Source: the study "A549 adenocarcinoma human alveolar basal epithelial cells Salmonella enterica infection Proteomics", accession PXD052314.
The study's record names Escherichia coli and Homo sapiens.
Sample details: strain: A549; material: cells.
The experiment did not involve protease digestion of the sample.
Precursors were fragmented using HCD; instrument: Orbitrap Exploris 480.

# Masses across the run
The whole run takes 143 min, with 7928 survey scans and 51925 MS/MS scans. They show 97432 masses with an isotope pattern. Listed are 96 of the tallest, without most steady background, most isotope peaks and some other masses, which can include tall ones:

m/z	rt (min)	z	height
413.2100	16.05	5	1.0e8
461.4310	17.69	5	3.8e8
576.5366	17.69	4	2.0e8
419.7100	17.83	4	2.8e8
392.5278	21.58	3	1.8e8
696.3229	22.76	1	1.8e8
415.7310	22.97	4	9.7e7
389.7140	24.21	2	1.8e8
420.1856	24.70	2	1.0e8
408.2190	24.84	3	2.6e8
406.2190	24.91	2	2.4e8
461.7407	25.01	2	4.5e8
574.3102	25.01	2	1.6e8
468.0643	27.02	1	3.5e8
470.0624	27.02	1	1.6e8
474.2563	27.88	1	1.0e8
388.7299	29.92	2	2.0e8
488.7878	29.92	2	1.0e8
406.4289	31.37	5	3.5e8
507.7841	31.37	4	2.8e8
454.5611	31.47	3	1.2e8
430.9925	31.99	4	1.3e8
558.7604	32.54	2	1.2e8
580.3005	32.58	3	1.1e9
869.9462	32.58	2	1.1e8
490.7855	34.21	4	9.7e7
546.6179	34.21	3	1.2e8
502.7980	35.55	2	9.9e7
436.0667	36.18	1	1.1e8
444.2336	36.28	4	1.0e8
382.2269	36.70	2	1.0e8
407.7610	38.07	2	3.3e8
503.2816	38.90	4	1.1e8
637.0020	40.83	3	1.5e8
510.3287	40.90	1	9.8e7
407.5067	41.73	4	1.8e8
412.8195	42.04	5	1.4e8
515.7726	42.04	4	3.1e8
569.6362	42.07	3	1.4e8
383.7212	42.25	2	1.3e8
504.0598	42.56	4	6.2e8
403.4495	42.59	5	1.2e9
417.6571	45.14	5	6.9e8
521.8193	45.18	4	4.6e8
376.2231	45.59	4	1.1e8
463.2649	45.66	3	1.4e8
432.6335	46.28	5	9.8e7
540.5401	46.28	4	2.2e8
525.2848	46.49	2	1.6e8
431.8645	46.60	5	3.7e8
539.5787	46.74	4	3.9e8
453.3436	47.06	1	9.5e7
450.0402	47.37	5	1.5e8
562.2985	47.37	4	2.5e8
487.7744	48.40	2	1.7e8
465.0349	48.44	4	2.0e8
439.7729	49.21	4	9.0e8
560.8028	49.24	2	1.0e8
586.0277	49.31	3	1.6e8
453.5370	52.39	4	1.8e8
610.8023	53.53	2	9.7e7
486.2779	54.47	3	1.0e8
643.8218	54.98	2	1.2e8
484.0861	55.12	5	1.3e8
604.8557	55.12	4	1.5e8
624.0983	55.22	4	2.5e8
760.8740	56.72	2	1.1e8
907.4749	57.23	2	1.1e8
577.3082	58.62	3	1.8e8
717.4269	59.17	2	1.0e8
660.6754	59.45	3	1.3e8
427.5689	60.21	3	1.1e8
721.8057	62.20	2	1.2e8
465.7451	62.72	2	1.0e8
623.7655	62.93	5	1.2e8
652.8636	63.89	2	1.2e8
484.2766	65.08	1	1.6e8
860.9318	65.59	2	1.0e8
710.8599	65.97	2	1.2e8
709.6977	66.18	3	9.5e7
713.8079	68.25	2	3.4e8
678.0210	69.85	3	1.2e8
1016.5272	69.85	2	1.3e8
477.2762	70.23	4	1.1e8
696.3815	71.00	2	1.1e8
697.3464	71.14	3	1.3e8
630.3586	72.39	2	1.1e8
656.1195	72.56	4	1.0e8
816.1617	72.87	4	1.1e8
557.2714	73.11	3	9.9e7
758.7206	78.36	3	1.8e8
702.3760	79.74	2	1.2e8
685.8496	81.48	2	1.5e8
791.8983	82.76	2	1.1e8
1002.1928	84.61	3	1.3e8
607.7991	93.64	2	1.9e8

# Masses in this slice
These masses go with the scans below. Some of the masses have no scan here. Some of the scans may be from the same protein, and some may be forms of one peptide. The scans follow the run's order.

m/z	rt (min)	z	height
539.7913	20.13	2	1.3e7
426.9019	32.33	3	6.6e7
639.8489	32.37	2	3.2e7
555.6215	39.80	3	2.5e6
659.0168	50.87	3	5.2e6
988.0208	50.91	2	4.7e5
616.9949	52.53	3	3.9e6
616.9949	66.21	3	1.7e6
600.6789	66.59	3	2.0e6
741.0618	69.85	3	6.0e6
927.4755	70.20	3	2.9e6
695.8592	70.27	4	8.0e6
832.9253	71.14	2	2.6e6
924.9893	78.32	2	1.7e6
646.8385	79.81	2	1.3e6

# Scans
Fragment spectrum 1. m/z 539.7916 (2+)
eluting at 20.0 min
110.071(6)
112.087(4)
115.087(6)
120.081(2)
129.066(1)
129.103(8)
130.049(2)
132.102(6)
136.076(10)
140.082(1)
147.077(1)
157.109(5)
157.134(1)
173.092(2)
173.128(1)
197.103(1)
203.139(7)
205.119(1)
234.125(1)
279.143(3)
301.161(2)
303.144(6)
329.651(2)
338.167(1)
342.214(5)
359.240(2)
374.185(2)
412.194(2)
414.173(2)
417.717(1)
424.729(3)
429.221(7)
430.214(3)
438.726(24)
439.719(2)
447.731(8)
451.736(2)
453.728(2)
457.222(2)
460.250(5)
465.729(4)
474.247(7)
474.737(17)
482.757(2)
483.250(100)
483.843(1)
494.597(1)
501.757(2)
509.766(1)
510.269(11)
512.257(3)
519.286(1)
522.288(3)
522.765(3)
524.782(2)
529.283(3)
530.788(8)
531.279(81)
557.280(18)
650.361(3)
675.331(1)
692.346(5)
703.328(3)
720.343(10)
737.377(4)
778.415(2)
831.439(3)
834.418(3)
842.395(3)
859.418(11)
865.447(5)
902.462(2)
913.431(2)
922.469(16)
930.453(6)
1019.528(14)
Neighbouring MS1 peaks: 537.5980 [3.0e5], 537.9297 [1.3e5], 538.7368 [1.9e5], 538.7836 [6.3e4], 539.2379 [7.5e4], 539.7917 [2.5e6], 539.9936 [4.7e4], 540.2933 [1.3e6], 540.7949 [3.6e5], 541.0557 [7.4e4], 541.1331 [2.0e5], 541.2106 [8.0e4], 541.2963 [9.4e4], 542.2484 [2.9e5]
Interpreted peaks: immonium R-NH3 = 112.087 | y1+ = 132.102 | immonium Y = 136.076 | b2-NH3+ = 197.103 | y2+ = 203.139 | b5++ = 279.143 | b3+ = 301.161 | y3-NH3+ = 342.214 | y3+ = 359.240 | b4-NH3+ = 412.194 | b4+ = 429.221 | b7-NH3++ = 430.214 | b7++ = 438.726 | b8-NH3++ = 465.729 | b8++ = 474.247 | a5+ = 529.283 | precursor-H2O++ = 530.788 | precursor-NH3++ = 531.279 | b5+ = 557.280 | y5+ = 650.361 | a6+ = 692.346 | b6+ = 720.343 | y6+ = 778.415 | b7-NH3+ = 859.418 | y7+ = 865.447 | y8+ = 922.469 | b8-NH3+ = 930.453
Rank 1: RGSQQYRAL
Reliability: 99%
Source protein: Tubulin beta chain (TUBB, P07437) (or a close relative)

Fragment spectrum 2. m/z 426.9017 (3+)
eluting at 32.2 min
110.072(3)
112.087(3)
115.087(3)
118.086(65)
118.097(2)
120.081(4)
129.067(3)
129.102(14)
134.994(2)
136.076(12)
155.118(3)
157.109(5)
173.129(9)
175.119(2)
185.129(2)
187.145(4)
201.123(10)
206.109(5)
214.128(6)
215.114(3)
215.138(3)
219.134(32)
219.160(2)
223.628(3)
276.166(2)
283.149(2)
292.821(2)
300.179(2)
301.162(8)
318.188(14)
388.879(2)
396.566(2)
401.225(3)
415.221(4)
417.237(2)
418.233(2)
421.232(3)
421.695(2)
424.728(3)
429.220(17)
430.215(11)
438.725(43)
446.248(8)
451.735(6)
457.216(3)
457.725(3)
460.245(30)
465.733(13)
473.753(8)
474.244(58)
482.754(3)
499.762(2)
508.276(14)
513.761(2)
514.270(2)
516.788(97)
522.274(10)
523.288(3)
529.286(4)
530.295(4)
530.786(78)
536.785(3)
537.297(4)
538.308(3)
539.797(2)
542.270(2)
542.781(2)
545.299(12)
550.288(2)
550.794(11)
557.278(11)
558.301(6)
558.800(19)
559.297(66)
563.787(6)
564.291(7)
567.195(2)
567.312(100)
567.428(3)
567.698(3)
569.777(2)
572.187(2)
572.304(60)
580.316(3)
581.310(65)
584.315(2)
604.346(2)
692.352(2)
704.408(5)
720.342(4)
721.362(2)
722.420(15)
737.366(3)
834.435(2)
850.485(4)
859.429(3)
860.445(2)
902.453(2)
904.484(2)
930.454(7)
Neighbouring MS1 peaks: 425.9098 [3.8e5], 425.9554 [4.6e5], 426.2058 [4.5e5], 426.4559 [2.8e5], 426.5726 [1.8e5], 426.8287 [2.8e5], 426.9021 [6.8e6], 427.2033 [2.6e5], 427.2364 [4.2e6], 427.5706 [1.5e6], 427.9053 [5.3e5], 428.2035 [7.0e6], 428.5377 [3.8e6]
Against scan 1, the neutral mass is about 200.11 Da heavier. Recurring here: scan 1's b3+, b4+, b5+, b6+, b7++ and b8++. Moved by the same mass: scan 1's y5+ to 850.485 (y7+ here).
Interpreted peaks: immonium R-NH3 = 112.087 | y1+ = 118.086 | immonium Y = 136.076 | int. AL = 185.129 | int. LT-CO = 187.145 | y2-H2O+ = 201.123 | b4-H2O++ = 206.109 | b2+ = 214.128 | b4++ = 215.114 | int. LT = 215.138 | y2+ = 219.134 | b3-H2O+ = 283.149 | b3+ = 301.162 | a4+ = 401.225 | b4+ = 429.220 | b7-NH3++ = 430.215 | b7++ = 438.725 | b8-NH3++ = 465.733 | b8++ = 474.244 | b9-NH3++ = 522.274 | a5+ = 529.286 | b9++ = 530.786 | b5+ = 557.278 | b10-H2O++ = 572.304 | b10++ = 581.310 | a6+ = 692.352 | y6-H2O+ = 704.408 | b6+ = 720.342 | y6+ = 722.420 | y7+ = 850.485 | b8-NH3+ = 930.454
Rank 1: RGSQQYRALTV
Reliability: 99%
Source protein: Tubulin beta chain (TUBB, P07437) (or a close relative)

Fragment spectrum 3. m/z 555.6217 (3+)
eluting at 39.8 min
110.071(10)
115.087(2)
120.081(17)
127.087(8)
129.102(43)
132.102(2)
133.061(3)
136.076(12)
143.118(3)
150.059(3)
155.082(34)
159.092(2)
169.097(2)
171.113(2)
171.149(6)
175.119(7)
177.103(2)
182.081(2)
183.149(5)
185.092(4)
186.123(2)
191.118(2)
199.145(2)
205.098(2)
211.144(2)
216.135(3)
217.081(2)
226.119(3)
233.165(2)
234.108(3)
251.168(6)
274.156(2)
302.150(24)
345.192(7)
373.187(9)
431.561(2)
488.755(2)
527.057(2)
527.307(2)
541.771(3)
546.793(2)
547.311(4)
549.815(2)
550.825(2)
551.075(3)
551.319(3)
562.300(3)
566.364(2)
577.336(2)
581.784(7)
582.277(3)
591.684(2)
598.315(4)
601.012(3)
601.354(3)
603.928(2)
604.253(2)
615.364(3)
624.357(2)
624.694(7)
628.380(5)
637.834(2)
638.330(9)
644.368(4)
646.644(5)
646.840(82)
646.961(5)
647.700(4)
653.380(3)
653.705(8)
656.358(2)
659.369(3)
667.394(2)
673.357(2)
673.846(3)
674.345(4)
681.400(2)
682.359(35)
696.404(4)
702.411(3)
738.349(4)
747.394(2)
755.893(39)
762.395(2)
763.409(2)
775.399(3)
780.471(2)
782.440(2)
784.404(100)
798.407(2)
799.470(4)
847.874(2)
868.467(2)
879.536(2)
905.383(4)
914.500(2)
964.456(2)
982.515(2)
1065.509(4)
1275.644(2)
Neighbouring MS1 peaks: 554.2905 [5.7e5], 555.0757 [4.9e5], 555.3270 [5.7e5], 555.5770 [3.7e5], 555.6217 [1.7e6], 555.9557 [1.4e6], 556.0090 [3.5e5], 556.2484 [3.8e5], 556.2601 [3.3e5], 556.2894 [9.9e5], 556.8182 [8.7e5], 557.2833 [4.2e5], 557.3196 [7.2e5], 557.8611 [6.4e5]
Interpreted peaks: immonium F = 120.081 | a2+ = 127.087 | immonium Y = 136.076 | b2+ = 155.082 | int. AP = 169.097 | y1+ = 175.119 | int. GF-CO = 177.103 | int. PL-CO = 183.149 | int. GF = 205.098 | int. PL = 211.144 | a3+ = 274.156 | b3+ = 302.150 | a4+ = 345.192 | b4+ = 373.187 | y9++ = 541.771 | y10++ = 598.315 | y11-H2O++ = 637.834 | y11-NH3++ = 638.330 | y11++ = 646.840 | y12-H2O++ = 673.357 | y12-NH3++ = 673.846 | y12-NH3++ 13C = 674.345 | y12++ = 682.359 | y6+ = 738.349 | y13++ = 755.893 | y14-H2O++ = 775.399 | y14++ = 784.404 | y8-NH3+ = 964.456 | y9-NH3+ = 1065.509 | y11-NH3+ = 1275.644
Rank 1: PGFAPLTSRGSQQYR
Reliability: 99%
Source protein: Tubulin beta chain (TUBB, P07437) (or a close relative)

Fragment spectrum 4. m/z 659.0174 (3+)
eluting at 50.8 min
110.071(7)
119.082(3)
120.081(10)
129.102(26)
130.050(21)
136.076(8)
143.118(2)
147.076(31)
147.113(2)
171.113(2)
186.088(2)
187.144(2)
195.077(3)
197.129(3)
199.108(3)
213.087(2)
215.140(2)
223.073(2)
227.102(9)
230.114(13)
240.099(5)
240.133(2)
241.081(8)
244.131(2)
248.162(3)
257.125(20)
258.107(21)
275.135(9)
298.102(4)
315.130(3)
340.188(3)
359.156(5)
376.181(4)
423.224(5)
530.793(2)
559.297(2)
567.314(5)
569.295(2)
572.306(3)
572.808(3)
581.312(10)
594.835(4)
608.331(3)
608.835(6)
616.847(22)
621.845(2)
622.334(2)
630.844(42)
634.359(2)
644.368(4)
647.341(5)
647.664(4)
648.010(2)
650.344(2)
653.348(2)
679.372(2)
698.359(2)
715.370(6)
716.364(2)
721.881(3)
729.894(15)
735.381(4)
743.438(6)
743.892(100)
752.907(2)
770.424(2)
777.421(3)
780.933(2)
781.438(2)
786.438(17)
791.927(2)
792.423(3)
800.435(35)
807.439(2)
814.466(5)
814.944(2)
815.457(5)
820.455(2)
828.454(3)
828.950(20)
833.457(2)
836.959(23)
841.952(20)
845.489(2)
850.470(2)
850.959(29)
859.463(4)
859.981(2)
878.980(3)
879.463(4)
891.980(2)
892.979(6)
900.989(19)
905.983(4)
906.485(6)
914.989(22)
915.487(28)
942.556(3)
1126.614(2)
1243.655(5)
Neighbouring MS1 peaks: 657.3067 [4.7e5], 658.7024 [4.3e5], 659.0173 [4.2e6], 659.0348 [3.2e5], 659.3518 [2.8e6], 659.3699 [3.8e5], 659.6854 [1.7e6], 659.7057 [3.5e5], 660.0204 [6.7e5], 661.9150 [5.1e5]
Interpreted peaks: y1-NH3+ = 130.050 | immonium Y = 136.076 | y1+ = 147.076 | int. LT-CO = 187.144 | int. VP = 197.129 | int. PE-CO = 199.108 | int. LT = 215.140 | int. PE = 227.102 | int. TQ = 230.114 | y2-H2O+ = 257.125 | y2-NH3+ = 258.107 | y2+ = 275.135 | int. PEL = 340.188 | y3-NH3+ = 359.156 | y3+ = 376.181 | int. PELTQ = 569.295 | b10-H2O++ = 572.306 | b10-H2O++ 13C = 572.808 | b10++ = 581.312 | b11-H2O++ = 621.845 | b11-NH3++ = 622.334 | b11++ = 630.844 | precursor-NH3+++ = 653.348 | b12++ = 679.372 | y6+ = 715.370 | b13-NH3++ = 735.381 | b13++ = 743.892 | b14-NH3++ = 791.927 | b14-NH3++ 13C = 792.423 | b14++ = 800.435 | b15-H2O++ = 841.952 | b15++ = 850.959 | b16-H2O++ = 905.983 | b16-H2O++ 13C = 906.485 | b16++ = 914.989 | y8+ = 915.487 | b11-NH3+ = 1243.655
Rank 1: RGSQQYRALTVPELTQQ
Reliability: 99%
Source protein: Tubulin beta chain (TUBB, P07437) (or a close relative)

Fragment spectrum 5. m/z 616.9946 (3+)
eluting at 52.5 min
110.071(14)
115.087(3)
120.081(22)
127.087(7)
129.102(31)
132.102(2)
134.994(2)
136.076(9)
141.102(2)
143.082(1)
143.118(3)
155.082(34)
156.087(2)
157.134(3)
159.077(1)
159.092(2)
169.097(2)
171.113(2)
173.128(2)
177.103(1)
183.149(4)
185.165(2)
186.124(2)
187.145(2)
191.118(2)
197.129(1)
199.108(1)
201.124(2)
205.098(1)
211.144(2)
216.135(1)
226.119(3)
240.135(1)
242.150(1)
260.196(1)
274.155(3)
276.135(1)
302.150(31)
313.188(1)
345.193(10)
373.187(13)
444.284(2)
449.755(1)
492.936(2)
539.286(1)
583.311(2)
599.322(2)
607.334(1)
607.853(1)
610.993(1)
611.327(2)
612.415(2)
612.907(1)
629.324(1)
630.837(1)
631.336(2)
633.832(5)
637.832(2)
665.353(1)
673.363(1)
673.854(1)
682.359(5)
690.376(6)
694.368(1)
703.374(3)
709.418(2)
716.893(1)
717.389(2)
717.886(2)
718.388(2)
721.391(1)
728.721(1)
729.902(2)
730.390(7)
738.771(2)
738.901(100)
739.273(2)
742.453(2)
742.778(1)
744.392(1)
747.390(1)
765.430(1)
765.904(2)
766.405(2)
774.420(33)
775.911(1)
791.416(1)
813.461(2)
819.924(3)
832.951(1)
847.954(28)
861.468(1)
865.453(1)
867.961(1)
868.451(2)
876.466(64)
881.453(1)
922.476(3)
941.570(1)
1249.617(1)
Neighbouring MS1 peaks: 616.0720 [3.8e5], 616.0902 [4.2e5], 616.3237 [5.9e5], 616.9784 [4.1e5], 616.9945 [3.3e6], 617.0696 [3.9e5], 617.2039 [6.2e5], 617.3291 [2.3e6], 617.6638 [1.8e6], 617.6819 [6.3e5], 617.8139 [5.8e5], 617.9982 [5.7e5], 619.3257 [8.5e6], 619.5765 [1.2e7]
Compared with scan 3, this peptide measures about 184.12 Da heavier. Shared peaks include that scan's b2+, b3+ and b4+. Shifted by that mass, divided by the ion's charge: scan 3's y6+ to 922.476 (y8+ here), y9++ to 633.832 (y11++ here), y10++ to 690.376 (y12++ here), y11++ to 738.901 (y13++ here), y12++ to 774.420 (y14++ here).
Interpreted peaks: immonium F = 120.081 | a2+ = 127.087 | y1+ = 132.102 | immonium Y = 136.076 | int. AP-CO = 141.102 | b2+ = 155.082 | b2+ 13C = 156.087 | int. AP = 169.097 | int. GF-CO = 177.103 | int. PL-CO = 183.149 | int. GF = 205.098 | int. PL = 211.144 | a3+ = 274.155 | int. GFA = 276.135 | b3+ = 302.150 | a4+ = 345.193 | b4+ = 373.187 | y10++ = 583.311 | precursor-H2O+++ = 610.993 | precursor-NH3+++ = 611.327 | y11++ = 633.832 | y12++ = 690.376 | y13-H2O++ = 729.902 | y13-NH3++ = 730.390 | y13++ = 738.901 | y14-NH3++ = 765.904 | y14-NH3++ 13C = 766.405 | y14++ = 774.420 | y15++ = 847.954 | y7+ = 865.453 | y16++ = 876.466 | y8+ = 922.476
Rank 1: PGFAPLTSRGSQQYRAL
Reliability: 99%
Source protein: Tubulin beta chain (TUBB, P07437) (or a close relative)

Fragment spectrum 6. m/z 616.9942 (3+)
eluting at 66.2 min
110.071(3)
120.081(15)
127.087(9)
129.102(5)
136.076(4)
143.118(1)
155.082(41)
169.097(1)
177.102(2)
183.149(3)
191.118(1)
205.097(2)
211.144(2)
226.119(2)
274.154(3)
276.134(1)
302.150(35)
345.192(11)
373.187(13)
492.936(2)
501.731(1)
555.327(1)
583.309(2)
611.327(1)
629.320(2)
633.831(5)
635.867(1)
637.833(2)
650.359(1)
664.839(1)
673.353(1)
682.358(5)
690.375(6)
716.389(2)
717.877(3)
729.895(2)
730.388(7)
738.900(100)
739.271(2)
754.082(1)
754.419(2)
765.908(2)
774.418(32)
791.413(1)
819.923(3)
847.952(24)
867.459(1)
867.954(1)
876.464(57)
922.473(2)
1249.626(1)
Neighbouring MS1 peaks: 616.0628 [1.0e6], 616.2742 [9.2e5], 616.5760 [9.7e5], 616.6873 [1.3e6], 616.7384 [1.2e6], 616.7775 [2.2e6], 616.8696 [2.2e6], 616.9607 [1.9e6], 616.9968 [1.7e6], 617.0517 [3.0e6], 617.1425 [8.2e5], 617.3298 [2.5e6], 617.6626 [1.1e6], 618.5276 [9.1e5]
The same precursor as scan 5, but 14 min later. Shared peaks include scan 5's y8+, y10++, y11++, y12++, y13++, y14++, y15++ and y16++.
Interpreted peaks: immonium F = 120.081 | a2+ = 127.087 | immonium Y = 136.076 | b2+ = 155.082 | int. AP = 169.097 | int. GF-CO = 177.102 | int. PL-CO = 183.149 | int. GF = 205.097 | int. PL = 211.144 | a3+ = 274.154 | int. GFA = 276.134 | b3+ = 302.150 | a4+ = 345.192 | b4+ = 373.187 | int. PLTSR = 555.327 | y10++ = 583.309 | y11++ = 633.831 | y5+ = 650.359 | y12++ = 690.375 | y13-H2O++ = 729.895 | y13-NH3++ = 730.388 | y13++ = 738.900 | y14-NH3++ = 765.908 | y14++ = 774.418 | y15++ = 847.952 | y16-H2O++ = 867.459 | y16-NH3++ = 867.954 | y16++ = 876.464 | y8+ = 922.473 | y11-NH3+ = 1249.626
Rank 1: PGFAPLTSRGSQQYRAL
Reliability: 99%
Source protein: Tubulin beta chain (TUBB, P07437) (or a close relative)

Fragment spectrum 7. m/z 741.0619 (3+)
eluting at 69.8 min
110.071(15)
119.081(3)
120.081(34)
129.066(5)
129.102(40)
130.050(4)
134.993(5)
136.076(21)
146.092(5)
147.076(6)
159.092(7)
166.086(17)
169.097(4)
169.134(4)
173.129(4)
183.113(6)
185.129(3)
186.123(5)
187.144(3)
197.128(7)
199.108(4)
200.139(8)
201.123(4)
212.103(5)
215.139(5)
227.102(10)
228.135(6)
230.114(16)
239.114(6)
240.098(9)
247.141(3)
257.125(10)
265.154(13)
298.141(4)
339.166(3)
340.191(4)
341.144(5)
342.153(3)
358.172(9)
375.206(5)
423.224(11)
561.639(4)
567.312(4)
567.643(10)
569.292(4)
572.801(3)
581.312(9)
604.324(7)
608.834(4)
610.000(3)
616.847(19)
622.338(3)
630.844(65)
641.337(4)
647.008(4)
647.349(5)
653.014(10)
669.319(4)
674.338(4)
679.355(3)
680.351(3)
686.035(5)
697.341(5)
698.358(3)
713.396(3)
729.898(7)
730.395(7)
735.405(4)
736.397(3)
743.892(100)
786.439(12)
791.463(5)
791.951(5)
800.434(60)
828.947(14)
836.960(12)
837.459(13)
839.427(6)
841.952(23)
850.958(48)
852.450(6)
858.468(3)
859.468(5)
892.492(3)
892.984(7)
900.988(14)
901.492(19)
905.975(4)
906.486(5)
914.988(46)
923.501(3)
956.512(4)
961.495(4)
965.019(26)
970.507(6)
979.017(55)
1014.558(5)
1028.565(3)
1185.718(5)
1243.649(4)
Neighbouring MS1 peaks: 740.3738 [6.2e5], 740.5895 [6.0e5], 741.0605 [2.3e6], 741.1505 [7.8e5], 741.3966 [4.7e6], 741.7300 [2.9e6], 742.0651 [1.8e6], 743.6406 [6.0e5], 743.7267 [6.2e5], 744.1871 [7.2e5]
Compared with scan 4, the neutral mass is about 246.13 Da heavier. Recurring here: scan 4's b10++, b11++, b13++, b14++, b15++ and b16++. Moved by the same mass: that scan's y6+ to 961.495 (y8+ here).
Interpreted peaks: immonium F = 120.081 | immonium Y = 136.076 | y1+ = 166.086 | int. VP-CO = 169.134 | int. TV-CO = 173.129 | int. TV-H2O = 183.113 | int. AL = 185.129 | int. LT-CO = 187.144 | int. VP = 197.128 | int. PE-CO = 199.108 | int. QV-CO = 200.139 | int. TV = 201.123 | int. TQ-H2O = 212.103 | int. LT = 215.139 | int. PE = 227.102 | int. QV = 228.135 | int. TQ = 230.114 | int. QQ = 257.125 | y2+ = 265.154 | int. TQQ = 358.172 | int. PELTQ = 569.292 | b10-NH3++ = 572.801 | b10++ = 581.312 | b11++ = 630.844 | y6+ = 735.405 | b13++ = 743.892 | b14++ = 800.434 | b15-H2O++ = 841.952 | b15++ = 850.958 | b16-H2O++ = 905.975 | b16++ = 914.988 | y8+ = 961.495 | b17-NH3++ = 970.507 | b17++ = 979.017 | b11-NH3+ = 1243.649
Rank 1: RGSQQYRALTVPELTQQVF
Reliability: 90%
Source protein: Tubulin beta chain (TUBB, P07437)

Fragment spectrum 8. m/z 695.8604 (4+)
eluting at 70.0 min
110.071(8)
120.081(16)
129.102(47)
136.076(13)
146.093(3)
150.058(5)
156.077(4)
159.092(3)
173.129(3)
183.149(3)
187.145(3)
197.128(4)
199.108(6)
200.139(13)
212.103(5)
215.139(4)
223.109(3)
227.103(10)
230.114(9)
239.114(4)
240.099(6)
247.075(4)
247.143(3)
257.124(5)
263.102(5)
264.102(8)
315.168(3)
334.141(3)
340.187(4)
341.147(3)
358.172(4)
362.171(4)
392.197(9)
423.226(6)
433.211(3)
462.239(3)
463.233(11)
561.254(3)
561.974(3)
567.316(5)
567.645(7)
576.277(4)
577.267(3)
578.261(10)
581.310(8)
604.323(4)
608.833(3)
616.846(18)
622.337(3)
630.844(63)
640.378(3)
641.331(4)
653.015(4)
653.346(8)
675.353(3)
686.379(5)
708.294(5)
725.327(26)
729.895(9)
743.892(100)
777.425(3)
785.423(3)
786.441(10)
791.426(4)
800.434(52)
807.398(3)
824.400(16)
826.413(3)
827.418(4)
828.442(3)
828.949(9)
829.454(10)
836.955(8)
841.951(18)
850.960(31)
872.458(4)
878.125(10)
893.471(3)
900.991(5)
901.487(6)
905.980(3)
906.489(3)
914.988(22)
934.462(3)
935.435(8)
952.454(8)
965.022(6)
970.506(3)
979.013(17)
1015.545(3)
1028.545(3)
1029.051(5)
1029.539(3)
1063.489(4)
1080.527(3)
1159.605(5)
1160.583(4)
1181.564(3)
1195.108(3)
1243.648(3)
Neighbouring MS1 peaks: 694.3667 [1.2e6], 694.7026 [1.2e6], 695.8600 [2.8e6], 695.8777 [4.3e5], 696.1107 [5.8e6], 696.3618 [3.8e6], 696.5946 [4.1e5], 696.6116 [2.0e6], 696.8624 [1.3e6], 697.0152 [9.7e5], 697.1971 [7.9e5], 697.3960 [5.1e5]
Relative to scan 7, this peptide measures about 559.25 Da heavier. Recurring here: scan 7's b10++, b11++, b13++, b14++, b15++, b16++ and b17++. Shifted by that mass: that scan's y1+ to 725.327 (y6+ here), y2+ to 824.400 (y7+ here).
Interpreted peaks: immonium F = 120.081 | immonium Y = 136.076 | y1+ = 150.058 | int. LT-CO = 187.145 | int. VP = 197.128 | int. PE-CO = 199.108 | int. AK = 200.139 | int. TQ-H2O = 212.103 | int. LT = 215.139 | int. PE = 227.103 | int. TQ = 230.114 | y2-NH3+ = 247.075 | int. VF = 247.143 | int. QQ = 257.124 | int. FD = 263.102 | y2+ = 264.102 | int. DAK = 315.168 | int. FDA = 334.141 | int. PEL = 340.187 | int. TQQ = 358.172 | int. VFD = 362.171 | y3+ = 392.197 | int. VFDA = 433.211 | y4+ = 463.233 | b15+++ = 567.645 | y5+ = 578.261 | b10++ = 581.310 | b11-NH3++ = 622.337 | b11++ = 630.844 | b17+++ = 653.015 | b17+++ 13C = 653.346 | y6-NH3+ = 708.294 | y6+ = 725.327 | b13++ = 743.892 | b14-H2O++ = 791.426 | b14++ = 800.434 | y7+ = 824.400 | y21+++ = 827.418 | b15-H2O++ = 841.951 | b15++ = 850.960 | b16-H2O++ = 905.980 | b16-H2O++ 13C = 906.489 | b16++ = 914.988 | y8-NH3+ = 935.435 | y8+ = 952.454 | b17-NH3++ = 970.506 | b17++ = 979.013 | b18++ = 1028.545 | b18++ 13C = 1029.051 | y9-NH3+ = 1063.489 | y9+ = 1080.527 | b20++ = 1159.605 | y10+ = 1181.564 | b21++ = 1195.108 | b11-NH3+ = 1243.648
Rank 1: RGSQQYRALTVPELTQQVFDAKNM
Reliability: 99%
Source protein: Tubulin beta chain (TUBB, P07437)

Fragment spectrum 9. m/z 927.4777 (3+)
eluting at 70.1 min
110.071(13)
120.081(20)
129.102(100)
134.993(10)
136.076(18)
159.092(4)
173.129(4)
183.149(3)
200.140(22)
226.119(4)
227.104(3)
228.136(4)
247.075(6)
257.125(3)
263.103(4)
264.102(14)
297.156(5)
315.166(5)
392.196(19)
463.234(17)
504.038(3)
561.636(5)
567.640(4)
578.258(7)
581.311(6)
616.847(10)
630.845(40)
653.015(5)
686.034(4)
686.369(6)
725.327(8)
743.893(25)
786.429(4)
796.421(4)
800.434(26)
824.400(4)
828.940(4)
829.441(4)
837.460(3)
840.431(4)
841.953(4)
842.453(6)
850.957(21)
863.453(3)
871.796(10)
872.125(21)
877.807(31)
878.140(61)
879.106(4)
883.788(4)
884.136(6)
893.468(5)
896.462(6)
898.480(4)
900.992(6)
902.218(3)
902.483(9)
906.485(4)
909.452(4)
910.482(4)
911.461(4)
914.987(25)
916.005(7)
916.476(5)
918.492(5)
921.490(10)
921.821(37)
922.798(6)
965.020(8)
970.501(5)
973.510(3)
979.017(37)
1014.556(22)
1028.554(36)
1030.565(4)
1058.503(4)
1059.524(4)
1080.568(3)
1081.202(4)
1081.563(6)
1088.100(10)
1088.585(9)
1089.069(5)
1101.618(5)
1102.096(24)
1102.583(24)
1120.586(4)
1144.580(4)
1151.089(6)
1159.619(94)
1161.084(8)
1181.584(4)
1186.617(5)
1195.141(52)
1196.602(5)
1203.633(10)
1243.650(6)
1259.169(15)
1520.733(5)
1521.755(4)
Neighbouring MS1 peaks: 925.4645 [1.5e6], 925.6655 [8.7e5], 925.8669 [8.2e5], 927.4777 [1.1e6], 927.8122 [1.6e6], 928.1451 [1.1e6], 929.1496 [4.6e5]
Same neutral mass as scan 8, at another charge and at about the same time. The peaks in common include that scan's b17++, b18++, y2+, y3+, y4+, y5+, y6+ and y7+.
Interpreted peaks: immonium F = 120.081 | immonium Y = 136.076 | int. AK = 200.140 | int. PE = 227.104 | int. QV = 228.136 | y2-NH3+ = 247.075 | int. QQ = 257.125 | int. FD = 263.103 | y2+ = 264.102 | int. DAK = 315.166 | y3+ = 392.196 | y4+ = 463.234 | y5+ = 578.258 | b10++ = 581.311 | b11++ = 630.845 | y6+ = 725.327 | b13++ = 743.893 | b14++ = 800.434 | y7+ = 824.400 | b15-H2O++ = 841.953 | b15-NH3++ = 842.453 | b15++ = 850.957 | b16++ = 914.987 | b17-NH3++ = 970.501 | b17++ = 979.017 | b18++ = 1028.554 | b19++ = 1102.096 | b10-NH3+ = 1144.580 | b20-NH3++ = 1151.089 | b21-NH3++ = 1186.617 | b11-NH3+ = 1243.650 | b22++ = 1259.169 | y13+ = 1520.733
Rank 1: RGSQQYRALTVPELTQQVFDAKNM
Reliability: 99%
Source protein: Tubulin beta chain (TUBB, P07437)

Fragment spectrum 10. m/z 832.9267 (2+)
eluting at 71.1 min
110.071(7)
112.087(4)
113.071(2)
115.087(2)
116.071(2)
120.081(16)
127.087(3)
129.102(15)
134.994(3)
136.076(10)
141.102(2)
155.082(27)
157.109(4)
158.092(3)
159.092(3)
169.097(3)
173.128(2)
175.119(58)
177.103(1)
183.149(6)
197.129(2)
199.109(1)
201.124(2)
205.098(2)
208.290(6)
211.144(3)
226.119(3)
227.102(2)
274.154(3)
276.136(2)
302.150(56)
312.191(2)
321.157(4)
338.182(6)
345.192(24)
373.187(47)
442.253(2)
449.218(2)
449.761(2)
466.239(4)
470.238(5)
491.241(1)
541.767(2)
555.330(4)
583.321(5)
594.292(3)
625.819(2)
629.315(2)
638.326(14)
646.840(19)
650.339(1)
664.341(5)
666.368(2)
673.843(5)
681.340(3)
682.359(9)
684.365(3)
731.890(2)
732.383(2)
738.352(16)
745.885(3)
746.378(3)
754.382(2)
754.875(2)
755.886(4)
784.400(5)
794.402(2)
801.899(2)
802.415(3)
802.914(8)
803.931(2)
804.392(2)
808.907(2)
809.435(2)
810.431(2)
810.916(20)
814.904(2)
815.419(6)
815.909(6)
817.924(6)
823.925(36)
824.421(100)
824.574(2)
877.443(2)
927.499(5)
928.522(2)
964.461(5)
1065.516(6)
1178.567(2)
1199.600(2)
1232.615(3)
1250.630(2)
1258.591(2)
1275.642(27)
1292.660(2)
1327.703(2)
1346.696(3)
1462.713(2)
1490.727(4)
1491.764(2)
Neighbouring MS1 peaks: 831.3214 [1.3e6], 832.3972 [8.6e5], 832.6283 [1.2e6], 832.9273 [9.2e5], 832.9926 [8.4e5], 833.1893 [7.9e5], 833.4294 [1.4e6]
The same neutral mass as scan 3, in a different charge state, but 31 min later. Recurring here: that scan's b4+, y1+, y6+, y9++, y11++, y12++, y13++ and y14++.
Interpreted peaks: immonium R-NH3 = 112.087 | immonium F = 120.081 | a2+ = 127.087 | immonium Y = 136.076 | int. AP-CO = 141.102 | b2+ = 155.082 | y1-H2O+ = 157.109 | y1-NH3+ = 158.092 | int. AP = 169.097 | y1+ = 175.119 | int. GF-CO = 177.103 | int. PL-CO = 183.149 | int. GF = 205.098 | int. PL = 211.144 | a3+ = 274.154 | b3+ = 302.150 | int. PLT = 312.191 | y2-NH3+ = 321.157 | y2+ = 338.182 | a4+ = 345.192 | b4+ = 373.187 | y3-NH3+ = 449.218 | y3+ = 466.239 | b5+ = 470.238 | y8++ = 491.241 | y9++ = 541.767 | a6+ = 555.330 | b6+ = 583.321 | y4+ = 594.292 | y11-NH3++ = 638.326 | y11++ = 646.840 | b13++ = 664.341 | b7-H2O+ = 666.368 | y12-NH3++ = 673.843 | y5+ = 681.340 | y12++ = 682.359 | b7+ = 684.365 | y6+ = 738.352 | b14++ = 745.885 | y13++ = 755.886 | y14++ = 784.400 | precursor-H2O++ = 823.925 | precursor-NH3++ = 824.421 | y7-NH3+ = 877.443 | b9+ = 927.499 | y8-NH3+ = 964.461 | y9-NH3+ = 1065.516 | b12+ = 1199.600 | y11-NH3+ = 1275.642 | y11+ = 1292.660 | y12-NH3+ = 1346.696 | b14+ = 1490.727
Rank 1: PGFAPLTSRGSQQYR
Reliability: 99%
Source protein: Tubulin beta chain (TUBB, P07437) (or a close relative)

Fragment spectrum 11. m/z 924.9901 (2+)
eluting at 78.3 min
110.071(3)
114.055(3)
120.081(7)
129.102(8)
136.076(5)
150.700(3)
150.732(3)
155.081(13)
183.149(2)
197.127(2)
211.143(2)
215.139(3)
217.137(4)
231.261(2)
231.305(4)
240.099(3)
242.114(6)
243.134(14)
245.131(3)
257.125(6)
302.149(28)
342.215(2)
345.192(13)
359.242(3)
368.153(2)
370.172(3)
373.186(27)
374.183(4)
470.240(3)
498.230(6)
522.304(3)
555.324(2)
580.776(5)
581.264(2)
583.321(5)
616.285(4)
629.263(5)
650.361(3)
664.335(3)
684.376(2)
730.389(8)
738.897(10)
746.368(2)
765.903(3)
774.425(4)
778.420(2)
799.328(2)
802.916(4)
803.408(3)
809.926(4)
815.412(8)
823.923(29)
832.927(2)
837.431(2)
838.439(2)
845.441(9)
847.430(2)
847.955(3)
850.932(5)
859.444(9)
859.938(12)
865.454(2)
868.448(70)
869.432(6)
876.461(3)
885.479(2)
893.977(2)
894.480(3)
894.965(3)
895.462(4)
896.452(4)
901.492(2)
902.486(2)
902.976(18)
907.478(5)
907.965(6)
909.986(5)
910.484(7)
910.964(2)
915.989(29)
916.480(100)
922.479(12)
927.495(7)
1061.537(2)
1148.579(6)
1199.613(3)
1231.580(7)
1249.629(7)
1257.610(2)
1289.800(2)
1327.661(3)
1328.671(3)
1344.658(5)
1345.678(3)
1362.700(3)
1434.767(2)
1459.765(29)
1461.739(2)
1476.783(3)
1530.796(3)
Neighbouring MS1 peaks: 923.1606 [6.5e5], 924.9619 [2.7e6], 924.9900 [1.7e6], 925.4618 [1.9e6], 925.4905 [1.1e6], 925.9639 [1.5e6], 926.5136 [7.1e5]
Same neutral mass as scan 5, in a different charge state, but 26 min later. Recurring here: scan 5's b3+, b4+, y7+, y8+, y13++, y14++, y15++ and y16++.
Interpreted peaks: immonium F = 120.081 | immonium Y = 136.076 | b2+ = 155.081 | int. PL-CO = 183.149 | int. LT-H2O = 197.127 | int. PL = 211.143 | int. LT = 215.139 | int. QQ = 257.125 | b3+ = 302.149 | y3-NH3+ = 342.215 | a4+ = 345.192 | y3+ = 359.242 | b4+ = 373.186 | b5+ = 470.240 | y4+ = 522.304 | int. PLTSR = 555.324 | b6+ = 583.321 | y5+ = 650.361 | b13++ = 664.335 | b7+ = 684.376 | y13-NH3++ = 730.389 | y13++ = 738.897 | y14-NH3++ = 765.903 | y14++ = 774.425 | y6+ = 778.420 | b15-NH3++ = 815.412 | b15++ = 823.923 | y7-H2O+ = 847.430 | y15++ = 847.955 | b16-NH3++ = 850.932 | b16++ = 859.444 | b16++ 13C = 859.938 | y7+ = 865.454 | y16++ = 876.461 | b9-NH3+ = 910.484 | precursor-H2O++ = 915.989 | precursor-NH3++ = 916.480 | y8+ = 922.479 | b9+ = 927.495 | y9-NH3+ = 1061.537 | y10-NH3+ = 1148.579 | b12+ = 1199.613 | y11-NH3+ = 1249.629 | b13+ = 1327.661 | b13+ 13C = 1328.671 | y12-NH3+ = 1362.700 | y13-NH3+ = 1459.765 | y13+ = 1476.783 | y14-NH3+ = 1530.796
Rank 1: PGFAPLTSRGSQQYRAL
Reliability: 99%
Source protein: Tubulin beta chain (TUBB, P07437) (or a close relative)

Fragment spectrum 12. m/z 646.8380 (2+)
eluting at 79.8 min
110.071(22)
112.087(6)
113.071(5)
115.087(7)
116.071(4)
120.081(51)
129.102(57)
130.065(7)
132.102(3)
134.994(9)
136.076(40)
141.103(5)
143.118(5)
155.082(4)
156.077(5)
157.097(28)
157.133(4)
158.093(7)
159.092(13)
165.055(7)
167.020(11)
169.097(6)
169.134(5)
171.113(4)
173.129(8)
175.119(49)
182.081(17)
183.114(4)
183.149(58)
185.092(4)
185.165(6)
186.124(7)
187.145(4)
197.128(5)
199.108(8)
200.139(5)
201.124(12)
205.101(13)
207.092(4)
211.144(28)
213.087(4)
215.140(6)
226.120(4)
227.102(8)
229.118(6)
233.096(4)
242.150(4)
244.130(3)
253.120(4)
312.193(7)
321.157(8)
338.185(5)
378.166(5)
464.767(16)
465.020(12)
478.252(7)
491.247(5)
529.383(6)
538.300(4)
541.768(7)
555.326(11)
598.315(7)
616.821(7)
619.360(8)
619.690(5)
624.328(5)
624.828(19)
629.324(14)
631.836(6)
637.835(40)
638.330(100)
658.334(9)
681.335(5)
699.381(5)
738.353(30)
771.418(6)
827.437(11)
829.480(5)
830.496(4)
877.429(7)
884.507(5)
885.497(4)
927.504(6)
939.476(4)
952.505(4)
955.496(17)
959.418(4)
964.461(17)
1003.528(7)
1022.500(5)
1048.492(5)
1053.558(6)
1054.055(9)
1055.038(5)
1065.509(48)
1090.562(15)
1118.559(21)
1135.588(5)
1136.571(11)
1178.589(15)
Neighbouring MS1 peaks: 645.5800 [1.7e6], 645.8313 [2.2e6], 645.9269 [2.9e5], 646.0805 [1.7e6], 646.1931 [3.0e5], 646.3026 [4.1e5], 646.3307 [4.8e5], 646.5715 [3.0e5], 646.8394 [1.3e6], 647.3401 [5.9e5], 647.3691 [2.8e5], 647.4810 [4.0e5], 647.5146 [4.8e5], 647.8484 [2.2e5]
Against scan 10, the neutral mass is about 372.18 Da lighter. Shared peaks include that scan's y1+, y2+, y5+, y6+, y8++ and y9++. Shifted by that mass, divided by the ion's charge: scan 10's b6+ to 211.144 (b2+ here), b7+ to 312.193 (b3+ here), b9+ to 555.326 (b5+ here), b12+ to 827.437 (b8+ here), b13++ to 478.252 (b9++ here).
Interpreted peaks: immonium R-NH3 = 112.087 | immonium Y = 136.076 | y1-NH3+ = 158.093 | y1+ = 175.119 | a2+ = 183.149 | int. LT-CO = 187.145 | int. LT-H2O = 197.128 | b2+ = 211.144 | int. LT = 215.140 | b3+ = 312.193 | y2-NH3+ = 321.157 | y2+ = 338.185 | b9++ = 478.252 | y8++ = 491.247 | b5-NH3+ = 538.300 | y9++ = 541.768 | b5+ = 555.326 | y10++ = 598.315 | precursor-H2O++ = 637.835 | precursor-NH3++ = 638.330 | y5+ = 681.335 | b7+ = 699.381 | y6+ = 738.353 | b8+ = 827.437 | y7-NH3+ = 877.429 | a9+ = 927.504 | b9+ = 955.496 | y8-NH3+ = 964.461 | y9-NH3+ = 1065.509 | a10+ = 1090.562 | b10+ = 1118.559 | y10-NH3+ = 1178.589
Rank 1: PLTSRGSQQYR
Reliability: 99%
Source protein: Tubulin beta chain (TUBB, P07437) (or a close relative)

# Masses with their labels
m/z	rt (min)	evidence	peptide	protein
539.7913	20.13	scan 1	RGSQQYRAL	TUBB (or a close relative)
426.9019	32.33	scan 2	RGSQQYRALTV	TUBB (or a close relative)
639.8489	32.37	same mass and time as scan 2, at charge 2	RGSQQYRALTV	TUBB (or a close relative)
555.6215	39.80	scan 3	PGFAPLTSRGSQQYR	TUBB (or a close relative)
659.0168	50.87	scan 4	RGSQQYRALTVPELTQQ	TUBB (or a close relative)
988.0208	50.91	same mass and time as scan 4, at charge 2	RGSQQYRALTVPELTQQ	TUBB (or a close relative)
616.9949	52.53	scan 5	PGFAPLTSRGSQQYRAL	TUBB (or a close relative)
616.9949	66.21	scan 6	PGFAPLTSRGSQQYRAL	TUBB (or a close relative)
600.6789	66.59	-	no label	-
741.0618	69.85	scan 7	RGSQQYRALTVPELTQQVF	TUBB
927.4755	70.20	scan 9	RGSQQYRALTVPELTQQVFDAKNM	TUBB
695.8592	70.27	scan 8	RGSQQYRALTVPELTQQVFDAKNM	TUBB
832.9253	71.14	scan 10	PGFAPLTSRGSQQYR	TUBB (or a close relative)
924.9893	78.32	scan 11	PGFAPLTSRGSQQYRAL	TUBB (or a close relative)
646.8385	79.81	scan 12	PLTSRGSQQYR	TUBB (or a close relative)

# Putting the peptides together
- Scans 1, 2, 3, 4, 5, 6, 7, 8, 9, 10, 11 and 12: 8 peptides of Tubulin beta chain (TUBB, P07437). These scans cover residues 268-299 of its 444 residues. 6 of the peptides could also come from a close relative.